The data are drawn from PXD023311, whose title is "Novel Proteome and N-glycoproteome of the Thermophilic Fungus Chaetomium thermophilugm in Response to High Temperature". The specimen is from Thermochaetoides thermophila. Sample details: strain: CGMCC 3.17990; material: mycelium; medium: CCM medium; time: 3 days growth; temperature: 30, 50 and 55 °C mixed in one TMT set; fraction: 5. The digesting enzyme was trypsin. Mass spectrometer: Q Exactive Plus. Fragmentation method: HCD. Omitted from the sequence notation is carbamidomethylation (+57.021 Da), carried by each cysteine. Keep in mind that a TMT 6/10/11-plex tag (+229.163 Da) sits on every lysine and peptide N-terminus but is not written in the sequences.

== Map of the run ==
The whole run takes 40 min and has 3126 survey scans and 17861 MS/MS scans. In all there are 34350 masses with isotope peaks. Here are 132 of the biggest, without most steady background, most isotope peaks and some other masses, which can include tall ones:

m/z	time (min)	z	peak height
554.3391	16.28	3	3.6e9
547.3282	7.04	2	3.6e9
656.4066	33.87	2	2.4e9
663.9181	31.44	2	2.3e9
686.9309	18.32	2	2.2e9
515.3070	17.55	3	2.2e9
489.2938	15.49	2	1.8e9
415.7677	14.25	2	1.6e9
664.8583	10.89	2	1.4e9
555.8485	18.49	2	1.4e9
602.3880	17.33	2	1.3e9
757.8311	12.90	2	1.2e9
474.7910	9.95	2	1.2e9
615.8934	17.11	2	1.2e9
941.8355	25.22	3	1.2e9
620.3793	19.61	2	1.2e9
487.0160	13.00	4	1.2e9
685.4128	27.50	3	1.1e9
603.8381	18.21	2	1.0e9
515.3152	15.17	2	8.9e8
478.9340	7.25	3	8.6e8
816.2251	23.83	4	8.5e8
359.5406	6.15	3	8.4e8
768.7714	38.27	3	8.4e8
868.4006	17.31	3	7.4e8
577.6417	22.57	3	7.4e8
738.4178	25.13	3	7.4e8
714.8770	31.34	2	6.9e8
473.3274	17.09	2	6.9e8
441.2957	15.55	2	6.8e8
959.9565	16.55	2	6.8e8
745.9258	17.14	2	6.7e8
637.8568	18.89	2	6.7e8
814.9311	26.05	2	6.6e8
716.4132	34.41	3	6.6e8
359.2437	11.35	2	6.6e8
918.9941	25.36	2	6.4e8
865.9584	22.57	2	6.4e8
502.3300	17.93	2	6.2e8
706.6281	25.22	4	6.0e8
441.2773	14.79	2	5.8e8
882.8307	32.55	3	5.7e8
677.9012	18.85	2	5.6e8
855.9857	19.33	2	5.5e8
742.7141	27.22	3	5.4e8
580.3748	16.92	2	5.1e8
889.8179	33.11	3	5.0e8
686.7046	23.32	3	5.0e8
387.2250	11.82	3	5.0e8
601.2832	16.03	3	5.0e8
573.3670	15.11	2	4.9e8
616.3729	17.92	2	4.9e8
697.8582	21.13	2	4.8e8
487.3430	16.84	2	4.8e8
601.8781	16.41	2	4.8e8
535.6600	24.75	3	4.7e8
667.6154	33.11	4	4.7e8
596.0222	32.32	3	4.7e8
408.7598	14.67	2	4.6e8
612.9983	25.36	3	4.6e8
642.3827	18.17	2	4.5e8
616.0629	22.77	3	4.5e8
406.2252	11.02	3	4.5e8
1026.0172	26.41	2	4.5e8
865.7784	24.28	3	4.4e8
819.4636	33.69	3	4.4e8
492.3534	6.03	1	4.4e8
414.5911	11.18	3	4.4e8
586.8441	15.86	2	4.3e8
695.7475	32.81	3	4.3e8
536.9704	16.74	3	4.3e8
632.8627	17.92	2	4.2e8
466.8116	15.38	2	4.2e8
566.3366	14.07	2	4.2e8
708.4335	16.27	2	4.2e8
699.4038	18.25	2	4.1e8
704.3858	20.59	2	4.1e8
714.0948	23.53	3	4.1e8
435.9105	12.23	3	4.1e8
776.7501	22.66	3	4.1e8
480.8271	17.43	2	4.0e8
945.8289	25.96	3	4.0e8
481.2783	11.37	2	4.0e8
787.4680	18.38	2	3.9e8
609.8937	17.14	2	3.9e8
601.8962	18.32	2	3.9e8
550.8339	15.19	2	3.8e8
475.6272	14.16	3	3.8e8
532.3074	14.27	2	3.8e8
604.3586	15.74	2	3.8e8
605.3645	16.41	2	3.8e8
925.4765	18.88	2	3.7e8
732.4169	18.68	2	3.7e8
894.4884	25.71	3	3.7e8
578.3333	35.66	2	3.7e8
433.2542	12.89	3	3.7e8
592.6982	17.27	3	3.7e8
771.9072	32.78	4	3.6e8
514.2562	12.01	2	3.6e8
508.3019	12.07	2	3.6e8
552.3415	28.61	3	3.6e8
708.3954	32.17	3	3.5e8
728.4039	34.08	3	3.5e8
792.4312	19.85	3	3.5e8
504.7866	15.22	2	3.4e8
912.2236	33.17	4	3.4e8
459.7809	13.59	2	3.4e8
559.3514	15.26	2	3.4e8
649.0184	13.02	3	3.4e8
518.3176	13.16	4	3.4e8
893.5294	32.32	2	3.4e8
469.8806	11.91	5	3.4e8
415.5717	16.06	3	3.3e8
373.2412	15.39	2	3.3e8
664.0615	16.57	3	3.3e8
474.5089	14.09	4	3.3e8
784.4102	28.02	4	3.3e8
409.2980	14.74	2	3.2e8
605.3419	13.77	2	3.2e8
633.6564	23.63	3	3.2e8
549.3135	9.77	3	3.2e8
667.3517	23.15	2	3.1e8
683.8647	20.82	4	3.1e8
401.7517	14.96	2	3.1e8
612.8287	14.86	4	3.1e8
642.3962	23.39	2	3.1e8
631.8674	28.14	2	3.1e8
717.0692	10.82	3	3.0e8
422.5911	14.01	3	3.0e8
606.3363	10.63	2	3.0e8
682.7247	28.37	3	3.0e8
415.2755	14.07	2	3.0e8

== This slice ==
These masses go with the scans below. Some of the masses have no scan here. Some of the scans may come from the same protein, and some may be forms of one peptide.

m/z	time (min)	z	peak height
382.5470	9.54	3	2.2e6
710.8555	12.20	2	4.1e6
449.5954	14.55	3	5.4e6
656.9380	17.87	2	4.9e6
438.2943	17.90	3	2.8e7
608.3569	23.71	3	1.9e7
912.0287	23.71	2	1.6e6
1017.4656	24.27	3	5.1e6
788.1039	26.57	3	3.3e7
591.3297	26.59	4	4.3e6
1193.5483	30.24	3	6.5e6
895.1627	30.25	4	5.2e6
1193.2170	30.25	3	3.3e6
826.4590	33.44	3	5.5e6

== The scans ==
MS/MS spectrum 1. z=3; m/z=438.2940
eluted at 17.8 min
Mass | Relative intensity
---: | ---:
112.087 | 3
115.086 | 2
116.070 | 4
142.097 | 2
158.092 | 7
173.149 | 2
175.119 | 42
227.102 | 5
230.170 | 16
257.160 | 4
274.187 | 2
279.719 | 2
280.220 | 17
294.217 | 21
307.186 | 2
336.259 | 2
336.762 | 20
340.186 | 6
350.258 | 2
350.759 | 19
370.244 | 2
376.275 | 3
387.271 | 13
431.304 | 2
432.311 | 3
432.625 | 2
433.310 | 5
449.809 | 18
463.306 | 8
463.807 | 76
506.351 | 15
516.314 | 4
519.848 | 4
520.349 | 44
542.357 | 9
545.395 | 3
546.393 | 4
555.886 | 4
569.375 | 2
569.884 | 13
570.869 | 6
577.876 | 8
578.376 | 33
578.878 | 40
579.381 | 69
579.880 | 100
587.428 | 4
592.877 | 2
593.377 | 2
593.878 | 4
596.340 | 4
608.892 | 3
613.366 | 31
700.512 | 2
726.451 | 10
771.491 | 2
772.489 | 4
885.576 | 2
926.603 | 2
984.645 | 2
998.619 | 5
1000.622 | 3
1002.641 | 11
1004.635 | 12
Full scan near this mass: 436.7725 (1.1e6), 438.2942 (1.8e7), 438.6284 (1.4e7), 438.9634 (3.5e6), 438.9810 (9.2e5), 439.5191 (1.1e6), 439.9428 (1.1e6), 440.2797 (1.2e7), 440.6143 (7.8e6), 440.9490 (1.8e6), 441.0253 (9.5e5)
Explained peaks:
175.119: y1
274.187: y2
387.271: y3
516.314: y4
613.366: y5
307.186: y5^2
726.451: y6
587.428: b1
294.217: b1^2
700.512: b2
350.759: b2^2
926.603: b4
463.807: b4^2
520.349: b5^2
569.884: b6^2
158.092: y1-NH3
257.160: y2-NH3
370.244: y3-NH3
596.340: y5-NH3
340.186: int. LPE
112.087: R-NH3 immonium
230.170: cleaved tag
Candidate: KLPELVR
How sure: near certain, 99%
Could also be: -

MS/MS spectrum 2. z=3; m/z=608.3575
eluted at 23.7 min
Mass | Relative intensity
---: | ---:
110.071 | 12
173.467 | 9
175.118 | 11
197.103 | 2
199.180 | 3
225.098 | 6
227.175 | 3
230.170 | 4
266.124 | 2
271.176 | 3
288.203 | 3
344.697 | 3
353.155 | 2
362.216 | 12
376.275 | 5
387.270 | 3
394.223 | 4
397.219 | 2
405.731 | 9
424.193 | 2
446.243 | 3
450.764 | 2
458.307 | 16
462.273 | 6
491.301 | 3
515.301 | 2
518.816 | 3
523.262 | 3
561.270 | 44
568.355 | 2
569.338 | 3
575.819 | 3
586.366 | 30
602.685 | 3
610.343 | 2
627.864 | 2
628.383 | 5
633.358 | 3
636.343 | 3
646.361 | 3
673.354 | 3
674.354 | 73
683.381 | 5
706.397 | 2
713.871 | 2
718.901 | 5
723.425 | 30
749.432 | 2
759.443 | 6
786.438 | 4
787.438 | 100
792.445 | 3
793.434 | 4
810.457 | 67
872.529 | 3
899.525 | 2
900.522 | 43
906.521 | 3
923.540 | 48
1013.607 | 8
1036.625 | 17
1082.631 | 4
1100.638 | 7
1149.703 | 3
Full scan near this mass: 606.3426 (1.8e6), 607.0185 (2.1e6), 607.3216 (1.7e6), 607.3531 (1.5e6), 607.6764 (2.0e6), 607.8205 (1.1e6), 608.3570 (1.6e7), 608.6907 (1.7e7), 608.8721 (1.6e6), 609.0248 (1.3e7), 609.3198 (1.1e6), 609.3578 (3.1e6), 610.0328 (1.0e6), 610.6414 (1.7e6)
Explained peaks:
175.118: y1
288.203: y2
387.270: y3
458.307: y4
586.366: y5
723.425: y6
362.216: y6^2
810.457: y7
405.731: y7^2
923.540: y8
462.273: y8^2
1036.625: y9
518.816: y9^2
1149.703: y10
446.243: b2
561.270: b3
674.354: b4
787.438: b5
900.522: b6
1013.607: b7
1100.638: b8
683.381: b10^2
718.901: b11^2
271.176: y2-NH3
569.338: y5-NH3
706.397: y6-NH3
792.445: y7-H2O
793.434: y7-NH3
397.219: y7-NH3^2
906.521: y8-NH3
1082.631: b8-H2O
610.343: b9-H2O^2
646.361: a4
759.443: a5
872.529: a6
602.685: precursor-NH3^3
197.103: int. SH-CO
199.180: int. IL-CO
225.098: int. SH
227.175: int. IL
266.124: int. HQ
353.155: int. SHQ
424.193: int. SHQA
110.071: H immonium
230.170: cleaved tag
Candidate: SEDILIISHQAVIR
How sure: near certain, 99%
Could also be: -

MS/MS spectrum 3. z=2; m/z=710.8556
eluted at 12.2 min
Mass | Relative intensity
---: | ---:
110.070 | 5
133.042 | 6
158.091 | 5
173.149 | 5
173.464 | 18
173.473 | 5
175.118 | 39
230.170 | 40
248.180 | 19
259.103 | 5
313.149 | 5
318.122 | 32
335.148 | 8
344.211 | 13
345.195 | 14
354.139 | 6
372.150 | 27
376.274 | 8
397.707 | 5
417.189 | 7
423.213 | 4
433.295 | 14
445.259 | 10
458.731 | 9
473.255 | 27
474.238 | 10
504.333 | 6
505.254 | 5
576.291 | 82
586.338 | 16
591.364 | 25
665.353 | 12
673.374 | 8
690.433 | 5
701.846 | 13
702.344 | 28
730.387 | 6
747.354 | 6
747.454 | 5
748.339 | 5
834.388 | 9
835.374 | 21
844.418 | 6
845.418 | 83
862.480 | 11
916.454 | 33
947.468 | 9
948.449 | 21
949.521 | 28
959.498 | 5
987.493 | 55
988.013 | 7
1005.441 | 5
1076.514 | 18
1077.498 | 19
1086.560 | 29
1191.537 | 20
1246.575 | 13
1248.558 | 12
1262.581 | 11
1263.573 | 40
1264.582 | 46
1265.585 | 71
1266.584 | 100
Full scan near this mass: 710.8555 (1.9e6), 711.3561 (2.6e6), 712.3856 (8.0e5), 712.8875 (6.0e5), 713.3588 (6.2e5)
Explained peaks:
175.118: y1
335.148: y2
505.254: y4
576.291: y5
748.339: y7
835.374: y8
948.449: y9
1077.498: y10
344.211: b1
473.255: b2
586.338: b3
673.374: b4
730.387: b5
845.418: b6
916.454: b7
987.493: b8
1086.560: b9
158.091: y1-NH3
318.122: y2-NH3
417.189: y3-NH3
445.259: a2
959.498: a8
701.846: precursor-H2O^2
702.344: precursor-NH3^2
133.042: C(cam) immonium
230.170: cleaved tag
Candidate: NELSGN(+0.98)AAVCR
How sure: near certain, 99%
Could also be: -

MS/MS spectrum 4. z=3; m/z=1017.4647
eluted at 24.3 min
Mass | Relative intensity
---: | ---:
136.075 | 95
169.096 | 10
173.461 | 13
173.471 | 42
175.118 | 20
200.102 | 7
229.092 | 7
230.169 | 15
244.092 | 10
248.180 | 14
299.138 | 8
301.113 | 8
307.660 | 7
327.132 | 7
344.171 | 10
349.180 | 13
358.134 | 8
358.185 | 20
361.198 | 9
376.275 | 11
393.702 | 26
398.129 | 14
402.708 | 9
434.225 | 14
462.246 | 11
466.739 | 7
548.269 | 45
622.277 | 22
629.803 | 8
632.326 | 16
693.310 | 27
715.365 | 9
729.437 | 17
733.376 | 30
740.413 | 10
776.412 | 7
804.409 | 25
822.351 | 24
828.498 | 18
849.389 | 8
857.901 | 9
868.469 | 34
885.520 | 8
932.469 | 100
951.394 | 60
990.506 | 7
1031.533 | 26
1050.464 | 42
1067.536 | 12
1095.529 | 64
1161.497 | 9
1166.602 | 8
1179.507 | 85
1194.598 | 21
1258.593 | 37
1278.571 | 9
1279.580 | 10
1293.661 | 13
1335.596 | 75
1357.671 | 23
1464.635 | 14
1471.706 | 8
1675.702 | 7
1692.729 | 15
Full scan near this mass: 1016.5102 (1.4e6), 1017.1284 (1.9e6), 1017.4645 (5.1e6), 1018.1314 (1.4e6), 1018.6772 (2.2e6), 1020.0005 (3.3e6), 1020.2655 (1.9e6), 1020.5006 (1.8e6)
Explained peaks:
175.118: y1
361.198: y2
462.246: y3
622.277: y4
693.310: y5
822.351: y6
951.394: y7
1050.464: y8
1179.507: y9
1278.571: y10
1335.596: y11
1464.635: y12
1692.729: y14
434.225: b2
632.326: b4
733.376: b5
804.409: b6
932.469: b7
1095.529: b8
1258.593: b9
1357.671: b10
1471.706: b11
344.171: y2-NH3
1161.497: y9-H2O
1675.702: y14-NH3
715.365: b5-H2O
740.413: b6-CH4SO
868.469: b7-CH4SO
1031.533: b8-CH4SO
1194.598: b9-CH4SO
1293.661: b10-CH4SO
776.412: a6
1067.536: a8
200.102: int. AQ
229.092: int. NN
244.092: int. NE
299.138: int. YY-CO
301.113: int. NEG
327.132: int. YY
358.134: int. NNE
136.075: Y immonium
230.169: cleaved tag
1279.580: y10 M+1
Candidate: GM(+15.99)PTTAQYYVNNEGVEVEEACTWR picked at isotope +1
How sure: near certain, 99%
Could also be: -

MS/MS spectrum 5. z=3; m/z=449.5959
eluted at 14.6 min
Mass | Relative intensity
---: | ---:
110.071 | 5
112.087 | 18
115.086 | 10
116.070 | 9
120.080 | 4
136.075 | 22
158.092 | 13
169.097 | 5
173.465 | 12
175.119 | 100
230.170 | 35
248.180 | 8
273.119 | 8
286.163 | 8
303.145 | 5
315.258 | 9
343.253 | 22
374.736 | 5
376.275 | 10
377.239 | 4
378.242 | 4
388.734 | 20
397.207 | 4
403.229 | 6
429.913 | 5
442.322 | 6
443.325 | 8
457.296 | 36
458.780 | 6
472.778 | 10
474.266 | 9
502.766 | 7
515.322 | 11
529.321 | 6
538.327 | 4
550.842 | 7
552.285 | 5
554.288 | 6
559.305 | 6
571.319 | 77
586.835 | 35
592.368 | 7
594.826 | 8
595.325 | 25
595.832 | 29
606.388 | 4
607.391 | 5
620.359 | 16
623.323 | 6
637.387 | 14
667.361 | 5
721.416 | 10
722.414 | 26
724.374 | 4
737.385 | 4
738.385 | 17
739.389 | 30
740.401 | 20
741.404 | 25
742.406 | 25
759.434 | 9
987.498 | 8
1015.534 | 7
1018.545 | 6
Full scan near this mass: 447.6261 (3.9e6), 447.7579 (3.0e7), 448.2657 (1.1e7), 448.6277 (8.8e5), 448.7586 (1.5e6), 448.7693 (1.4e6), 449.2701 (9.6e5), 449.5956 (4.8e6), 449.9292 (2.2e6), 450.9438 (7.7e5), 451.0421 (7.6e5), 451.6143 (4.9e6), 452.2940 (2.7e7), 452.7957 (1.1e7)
Explained peaks:
175.119: y1
403.229: y3
474.266: y4
571.319: y5
286.163: y5^2
502.766: y8^2
343.253: b1
457.296: b2
620.359: b3
388.734: b4^2
472.778: b6^2
529.321: b7^2
586.835: b8^2
158.092: y1-NH3
273.119: y2-NH3
554.288: y5-NH3
987.498: y8-NH3
759.434: b4-NH3
315.258: a1
592.368: a3
169.097: int. PA
397.207: int. PALD
112.087: R-NH3 immonium
136.075: Y immonium
230.170: cleaved tag
Candidate: INYRPALDR
How sure: near certain, 99%
Could also be: -

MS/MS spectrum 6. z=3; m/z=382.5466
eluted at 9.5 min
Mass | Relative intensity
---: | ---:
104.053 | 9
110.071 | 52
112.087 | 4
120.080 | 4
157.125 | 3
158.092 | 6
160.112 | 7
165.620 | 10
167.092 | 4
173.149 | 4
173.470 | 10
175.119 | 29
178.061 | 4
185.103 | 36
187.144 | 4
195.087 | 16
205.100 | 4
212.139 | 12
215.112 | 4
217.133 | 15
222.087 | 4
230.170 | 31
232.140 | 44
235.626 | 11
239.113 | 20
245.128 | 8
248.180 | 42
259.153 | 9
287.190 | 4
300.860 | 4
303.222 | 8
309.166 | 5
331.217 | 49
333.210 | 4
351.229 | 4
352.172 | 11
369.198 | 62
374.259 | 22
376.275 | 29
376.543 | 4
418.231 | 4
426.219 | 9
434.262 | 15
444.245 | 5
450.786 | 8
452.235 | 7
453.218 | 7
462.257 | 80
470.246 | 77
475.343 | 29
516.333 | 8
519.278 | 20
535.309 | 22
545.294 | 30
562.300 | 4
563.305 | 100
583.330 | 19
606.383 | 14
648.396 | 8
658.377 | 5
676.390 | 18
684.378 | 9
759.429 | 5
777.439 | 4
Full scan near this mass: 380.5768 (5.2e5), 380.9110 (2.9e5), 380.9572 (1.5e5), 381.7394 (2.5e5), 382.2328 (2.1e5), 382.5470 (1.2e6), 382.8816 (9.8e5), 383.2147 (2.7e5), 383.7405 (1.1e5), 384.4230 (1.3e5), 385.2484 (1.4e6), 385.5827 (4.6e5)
Explained peaks:
175.119: y1
232.140: y2
369.198: y3
185.103: y3^2
470.246: y4
235.626: y4^2
583.330: y5
684.378: y6
331.217: b1
462.257: b2
563.305: b3
676.390: b4
777.439: b5
158.092: y1-NH3
215.112: y2-NH3
352.172: y3-NH3
452.235: y4-H2O
453.218: y4-NH3
444.245: b2-H2O
545.294: b3-H2O
658.377: b4-H2O
759.429: b5-H2O
303.222: a1
434.262: a2
535.309: a3
648.396: a4
376.543: precursor-H2O^3
167.092: int. HG-CO
195.087: int. HG
239.113: int. TH
104.053: M immonium
110.071: H immonium
112.087: R-NH3 immonium
230.170: cleaved tag
Candidate: TMTLTHGR
How sure: near certain, 99%
Could also be: -

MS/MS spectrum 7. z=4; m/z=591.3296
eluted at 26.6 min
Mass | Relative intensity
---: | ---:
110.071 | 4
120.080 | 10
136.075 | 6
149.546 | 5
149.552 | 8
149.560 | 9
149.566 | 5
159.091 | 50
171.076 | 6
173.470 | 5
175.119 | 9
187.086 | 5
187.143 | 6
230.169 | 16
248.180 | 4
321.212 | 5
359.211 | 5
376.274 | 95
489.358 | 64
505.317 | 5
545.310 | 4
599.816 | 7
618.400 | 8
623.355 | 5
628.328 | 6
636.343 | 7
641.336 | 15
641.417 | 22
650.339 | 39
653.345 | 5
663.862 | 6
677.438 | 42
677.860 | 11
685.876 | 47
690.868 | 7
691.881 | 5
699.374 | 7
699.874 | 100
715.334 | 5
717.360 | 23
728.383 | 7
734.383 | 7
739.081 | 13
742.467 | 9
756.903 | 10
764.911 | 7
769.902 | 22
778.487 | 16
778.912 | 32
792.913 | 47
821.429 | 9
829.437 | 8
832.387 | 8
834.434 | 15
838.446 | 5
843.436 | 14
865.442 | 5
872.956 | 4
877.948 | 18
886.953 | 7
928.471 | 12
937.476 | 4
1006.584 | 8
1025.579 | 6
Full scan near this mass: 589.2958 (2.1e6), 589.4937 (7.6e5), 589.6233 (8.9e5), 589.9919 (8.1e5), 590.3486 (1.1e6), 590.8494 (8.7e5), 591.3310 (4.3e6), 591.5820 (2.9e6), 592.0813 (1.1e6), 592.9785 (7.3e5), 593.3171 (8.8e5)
Explained peaks:
376.274: y1
489.358: y2
677.438: y4
778.487: y5
359.211: b1
545.310: b3
717.360: b5
832.387: b6
599.816: b9^2
650.339: b10^2
699.874: b11^2
792.913: b12^2
843.436: b13^2
886.953: b14^2
937.476: b15^2
641.336: b10-H2O^2
690.868: b11-H2O^2
834.434: b13-H2O^2
877.948: b14-H2O^2
928.471: b15-H2O^2
159.091: W immonium
230.169: cleaved tag
Candidate: ESVGDDRPLTVWTSTLK
How sure: near certain, 99%
Could also be: -

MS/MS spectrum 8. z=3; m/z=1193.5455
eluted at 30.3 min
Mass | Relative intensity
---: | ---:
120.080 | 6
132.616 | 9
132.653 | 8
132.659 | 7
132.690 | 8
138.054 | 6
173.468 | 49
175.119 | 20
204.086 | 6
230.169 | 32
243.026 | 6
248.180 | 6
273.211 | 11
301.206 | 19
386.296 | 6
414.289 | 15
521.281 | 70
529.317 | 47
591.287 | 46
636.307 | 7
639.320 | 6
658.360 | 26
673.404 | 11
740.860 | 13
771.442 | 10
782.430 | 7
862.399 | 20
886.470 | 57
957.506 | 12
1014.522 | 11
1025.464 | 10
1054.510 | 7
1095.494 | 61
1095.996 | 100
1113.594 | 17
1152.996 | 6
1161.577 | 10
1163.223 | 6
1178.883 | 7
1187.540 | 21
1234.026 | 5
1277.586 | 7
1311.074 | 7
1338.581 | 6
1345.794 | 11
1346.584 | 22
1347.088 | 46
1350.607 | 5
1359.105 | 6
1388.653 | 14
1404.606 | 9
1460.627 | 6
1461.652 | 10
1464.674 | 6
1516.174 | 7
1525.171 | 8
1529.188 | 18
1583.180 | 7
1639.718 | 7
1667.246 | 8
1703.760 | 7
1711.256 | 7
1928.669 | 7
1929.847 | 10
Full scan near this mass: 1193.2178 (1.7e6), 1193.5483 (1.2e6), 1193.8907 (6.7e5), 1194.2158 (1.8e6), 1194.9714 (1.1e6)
Explained peaks:
175.119: y1
521.281: y4
636.307: y5
862.399: y7
1025.464: y8
591.287: y9^2
740.860: y12^2
1095.494: y18^2
1311.074: y22^2
1346.584: y23^2
1525.171: y26^2
301.206: b1
414.289: b2
529.317: b3
658.360: b4
771.442: b5
886.470: b6
957.506: b7
1014.522: b8
1113.594: b9
1388.653: b11
1529.188: b25^2
1350.607: y11-NH3
273.211: a1
386.296: a2
1187.540: precursor-NH3^3
120.080: F immonium
230.169: cleaved tag
1095.996: y18^2 M+1
1347.088: y23^2 M+1
Candidate: ALDELDAGVCDGMTYQEIADRYPEDFQAR picked at isotope +1
How sure: very likely, 85%
Could also be: ALDELDAGVCDGMTYQ(+0.98)EIADRYPEDFQAR (long shot, 5%)

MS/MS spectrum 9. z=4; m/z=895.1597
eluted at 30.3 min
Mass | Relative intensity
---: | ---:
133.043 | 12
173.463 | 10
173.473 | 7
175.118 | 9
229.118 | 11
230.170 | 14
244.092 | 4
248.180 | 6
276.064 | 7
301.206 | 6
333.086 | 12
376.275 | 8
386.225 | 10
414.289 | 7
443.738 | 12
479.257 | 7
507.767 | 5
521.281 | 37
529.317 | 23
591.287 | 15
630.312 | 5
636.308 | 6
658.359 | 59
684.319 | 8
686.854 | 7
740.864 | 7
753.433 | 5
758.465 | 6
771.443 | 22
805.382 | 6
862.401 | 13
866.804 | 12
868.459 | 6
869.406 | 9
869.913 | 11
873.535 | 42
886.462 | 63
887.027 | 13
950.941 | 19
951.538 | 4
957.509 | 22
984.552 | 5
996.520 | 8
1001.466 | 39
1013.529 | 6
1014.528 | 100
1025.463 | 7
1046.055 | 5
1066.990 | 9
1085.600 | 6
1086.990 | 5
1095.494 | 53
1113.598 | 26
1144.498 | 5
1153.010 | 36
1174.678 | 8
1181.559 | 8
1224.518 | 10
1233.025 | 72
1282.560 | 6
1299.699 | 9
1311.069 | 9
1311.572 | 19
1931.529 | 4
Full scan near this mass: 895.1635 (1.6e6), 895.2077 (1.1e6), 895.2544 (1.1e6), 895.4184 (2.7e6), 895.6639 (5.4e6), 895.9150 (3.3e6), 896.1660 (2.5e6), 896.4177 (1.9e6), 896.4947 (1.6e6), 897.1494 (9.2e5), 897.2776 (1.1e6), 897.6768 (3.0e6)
Explained peaks:
175.118: y1
521.281: y4
636.308: y5
862.401: y7
1025.463: y8
1181.559: y9
591.287: y9^2
684.319: y11^2
740.864: y12^2
805.382: y13^2
869.406: y14^2
950.941: y15^2
1001.466: y16^2
1066.990: y17^2
1095.494: y18^2
1153.010: y19^2
1233.025: y20^2
1282.560: y21^2
1311.069: y22^2
301.206: b1
414.289: b2
529.317: b3
658.359: b4
771.443: b5
886.462: b6
957.509: b7
1014.528: b8
1113.598: b9
1086.990: y18-NH3^2
1144.498: y19-NH3^2
1224.518: y20-NH3^2
753.433: b5-H2O
868.459: b6-H2O
996.520: b8-H2O
1085.600: a9
229.118: int. LD
244.092: int. DAG
276.064: int. CD
333.086: int. CDG
133.043: C(cam) immonium
230.170: cleaved tag
869.913: y14^2 M+1
1311.572: y22^2 M+1
Candidate: ALDELDAGVCDGMTYQEIADRYPEDFQAR
How sure: near certain, 99%
Could also be: -

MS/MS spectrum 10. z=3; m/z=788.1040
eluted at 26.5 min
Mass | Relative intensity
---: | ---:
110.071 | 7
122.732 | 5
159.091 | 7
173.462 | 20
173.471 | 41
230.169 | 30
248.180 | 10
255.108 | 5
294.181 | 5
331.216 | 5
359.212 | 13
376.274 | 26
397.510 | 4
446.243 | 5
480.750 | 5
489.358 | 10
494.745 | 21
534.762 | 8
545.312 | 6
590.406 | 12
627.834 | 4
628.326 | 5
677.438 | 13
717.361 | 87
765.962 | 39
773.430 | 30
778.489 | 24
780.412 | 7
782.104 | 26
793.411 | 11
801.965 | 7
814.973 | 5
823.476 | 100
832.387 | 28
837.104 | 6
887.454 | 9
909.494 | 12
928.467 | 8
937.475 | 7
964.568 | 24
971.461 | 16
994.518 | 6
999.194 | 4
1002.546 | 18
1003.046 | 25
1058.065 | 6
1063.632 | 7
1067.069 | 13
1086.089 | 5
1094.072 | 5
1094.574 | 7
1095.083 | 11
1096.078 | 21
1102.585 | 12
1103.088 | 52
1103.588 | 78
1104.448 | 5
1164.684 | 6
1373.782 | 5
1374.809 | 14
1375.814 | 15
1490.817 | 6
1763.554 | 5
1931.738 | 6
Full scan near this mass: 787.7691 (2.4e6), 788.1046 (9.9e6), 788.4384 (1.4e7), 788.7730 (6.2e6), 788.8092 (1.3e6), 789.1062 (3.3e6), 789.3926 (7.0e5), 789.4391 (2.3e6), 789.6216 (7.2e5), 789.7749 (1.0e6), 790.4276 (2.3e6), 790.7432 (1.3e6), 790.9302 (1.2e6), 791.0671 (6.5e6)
Same neutral mass as scan 7, in a different charge state and at about the same time. The peaks in common include that scan's b3, b5, b6, b15^2, y1, y2, y4 and y5.
Explained peaks:
376.274: y1
489.358: y2
590.406: y3
677.438: y4
778.489: y5
964.568: y6
1063.632: y7
1164.684: y8
1374.809: y10
765.962: y11^2
823.476: y12^2
909.494: y14^2
1002.546: y16^2
359.212: b1
446.243: b2
545.312: b3
717.361: b5
832.387: b6
494.745: b7^2
937.475: b15^2
971.461: b7-NH3
534.762: b8-NH3^2
928.467: b15-H2O^2
331.216: a1
782.104: precursor-H2O^3
159.091: W immonium
230.169: cleaved tag
1003.046: y16^2 M+1
1375.814: y10 M+1
Candidate: ESVGDDRPLTVWTSTLK
How sure: near certain, 99%
Could also be: -

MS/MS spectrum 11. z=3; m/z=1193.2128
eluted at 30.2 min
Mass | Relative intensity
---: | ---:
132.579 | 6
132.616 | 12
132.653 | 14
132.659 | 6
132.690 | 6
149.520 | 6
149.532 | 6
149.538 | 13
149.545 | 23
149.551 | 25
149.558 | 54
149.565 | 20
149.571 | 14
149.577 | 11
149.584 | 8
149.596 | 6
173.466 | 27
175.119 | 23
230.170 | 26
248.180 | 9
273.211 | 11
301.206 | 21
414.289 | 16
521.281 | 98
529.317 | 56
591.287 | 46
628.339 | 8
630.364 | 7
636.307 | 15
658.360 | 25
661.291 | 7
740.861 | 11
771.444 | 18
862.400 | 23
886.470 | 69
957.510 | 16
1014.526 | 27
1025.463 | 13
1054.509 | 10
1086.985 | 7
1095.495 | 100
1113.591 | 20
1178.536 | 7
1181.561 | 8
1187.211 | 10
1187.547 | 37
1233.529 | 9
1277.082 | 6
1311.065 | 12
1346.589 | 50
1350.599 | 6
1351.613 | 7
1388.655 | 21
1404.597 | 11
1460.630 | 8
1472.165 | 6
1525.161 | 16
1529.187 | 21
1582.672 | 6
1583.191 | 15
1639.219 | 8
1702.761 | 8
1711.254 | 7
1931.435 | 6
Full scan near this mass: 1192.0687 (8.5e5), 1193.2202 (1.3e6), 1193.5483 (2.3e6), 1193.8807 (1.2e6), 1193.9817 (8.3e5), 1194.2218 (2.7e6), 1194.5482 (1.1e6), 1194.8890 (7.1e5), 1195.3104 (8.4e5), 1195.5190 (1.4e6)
The same neutral mass as scan 9, in a different charge state and at about the same time. Recurring here: scan 9's y5, y7, y8, y9, y9^2, y12^2, y18^2 and y22^2.
Explained peaks:
175.119: y1
521.281: y4
636.307: y5
862.400: y7
1025.463: y8
1181.561: y9
591.287: y9^2
740.861: y12^2
1095.495: y18^2
1311.065: y22^2
1346.589: y23^2
1460.630: y25^2
1525.161: y26^2
1582.672: y27^2
1639.219: y28^2
301.206: b1
414.289: b2
529.317: b3
658.360: b4
771.444: b5
886.470: b6
957.510: b7
1014.526: b8
1113.591: b9
1388.655: b11
1277.082: b21^2
1529.187: b25^2
1350.599: y11-NH3
1086.985: y18-NH3^2
273.211: a1
630.364: a4
1187.211: precursor-H2O^3
1187.547: precursor-NH3^3
230.170: cleaved tag
1351.613: y11-NH3 M+1
Candidate: ALDELDAGVCDGMTYQEIADRYPEDFQAR
How sure: near certain, 99%
Could also be: -

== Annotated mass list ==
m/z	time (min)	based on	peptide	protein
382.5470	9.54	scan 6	TMTLTHGR	Uncharacterized protein (G0SG77)
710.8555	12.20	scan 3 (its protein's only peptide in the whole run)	NELSGN(+0.98)AAVCR	Uncharacterized protein (G0S0A3) (rests on one peptide)
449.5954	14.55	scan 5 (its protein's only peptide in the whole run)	INYRPALDR	Uncharacterized protein (G0SEN5) (rests on one peptide)
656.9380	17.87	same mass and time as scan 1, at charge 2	KLPELVR	fructose-2,6-bisphosphate 2-phosphatase (G0RYV0)
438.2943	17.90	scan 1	KLPELVR	fructose-2,6-bisphosphate 2-phosphatase (G0RYV0)
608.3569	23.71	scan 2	SEDILIISHQAVIR	fructose-2,6-bisphosphate 2-phosphatase (G0RYV0)
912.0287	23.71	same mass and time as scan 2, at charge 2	SEDILIISHQAVIR	fructose-2,6-bisphosphate 2-phosphatase (G0RYV0)
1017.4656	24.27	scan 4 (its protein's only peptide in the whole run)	GM(+15.99)PTTAQYYVNNEGVEVEEACTWR picked at isotope +1	Uncharacterized protein (G0S0A3) (rests on one peptide)
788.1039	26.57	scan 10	ESVGDDRPLTVWTSTLK	fructose-2,6-bisphosphate 2-phosphatase (G0RYV0)
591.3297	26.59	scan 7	ESVGDDRPLTVWTSTLK	fructose-2,6-bisphosphate 2-phosphatase (G0RYV0)
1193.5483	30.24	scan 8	ALDELDAGVCDGMTYQEIADRYPEDFQAR picked at isotope +1	fructose-2,6-bisphosphate 2-phosphatase (G0RYV0)
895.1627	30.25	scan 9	ALDELDAGVCDGMTYQEIADRYPEDFQAR	fructose-2,6-bisphosphate 2-phosphatase (G0RYV0)
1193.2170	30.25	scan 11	ALDELDAGVCDGMTYQEIADRYPEDFQAR	fructose-2,6-bisphosphate 2-phosphatase (G0RYV0)
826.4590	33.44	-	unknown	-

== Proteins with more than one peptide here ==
- Scans 1, 2, 7, 8, 9, 10 and 11: 4 peptides of fructose-2,6-bisphosphate 2-phosphatase (CTHT_0000660, G0RYV0, Chaetomium thermophilum). These scans cover residues 261-284, 304-332 and 364-377 of its 444 residues.
- Scans 3 and 4: 2 peptides of Uncharacterized protein (CTHT_0009310, G0S0A3, Chaetomium thermophilum). These scans cover residues 273-283 and 319-342 of its 429 residues.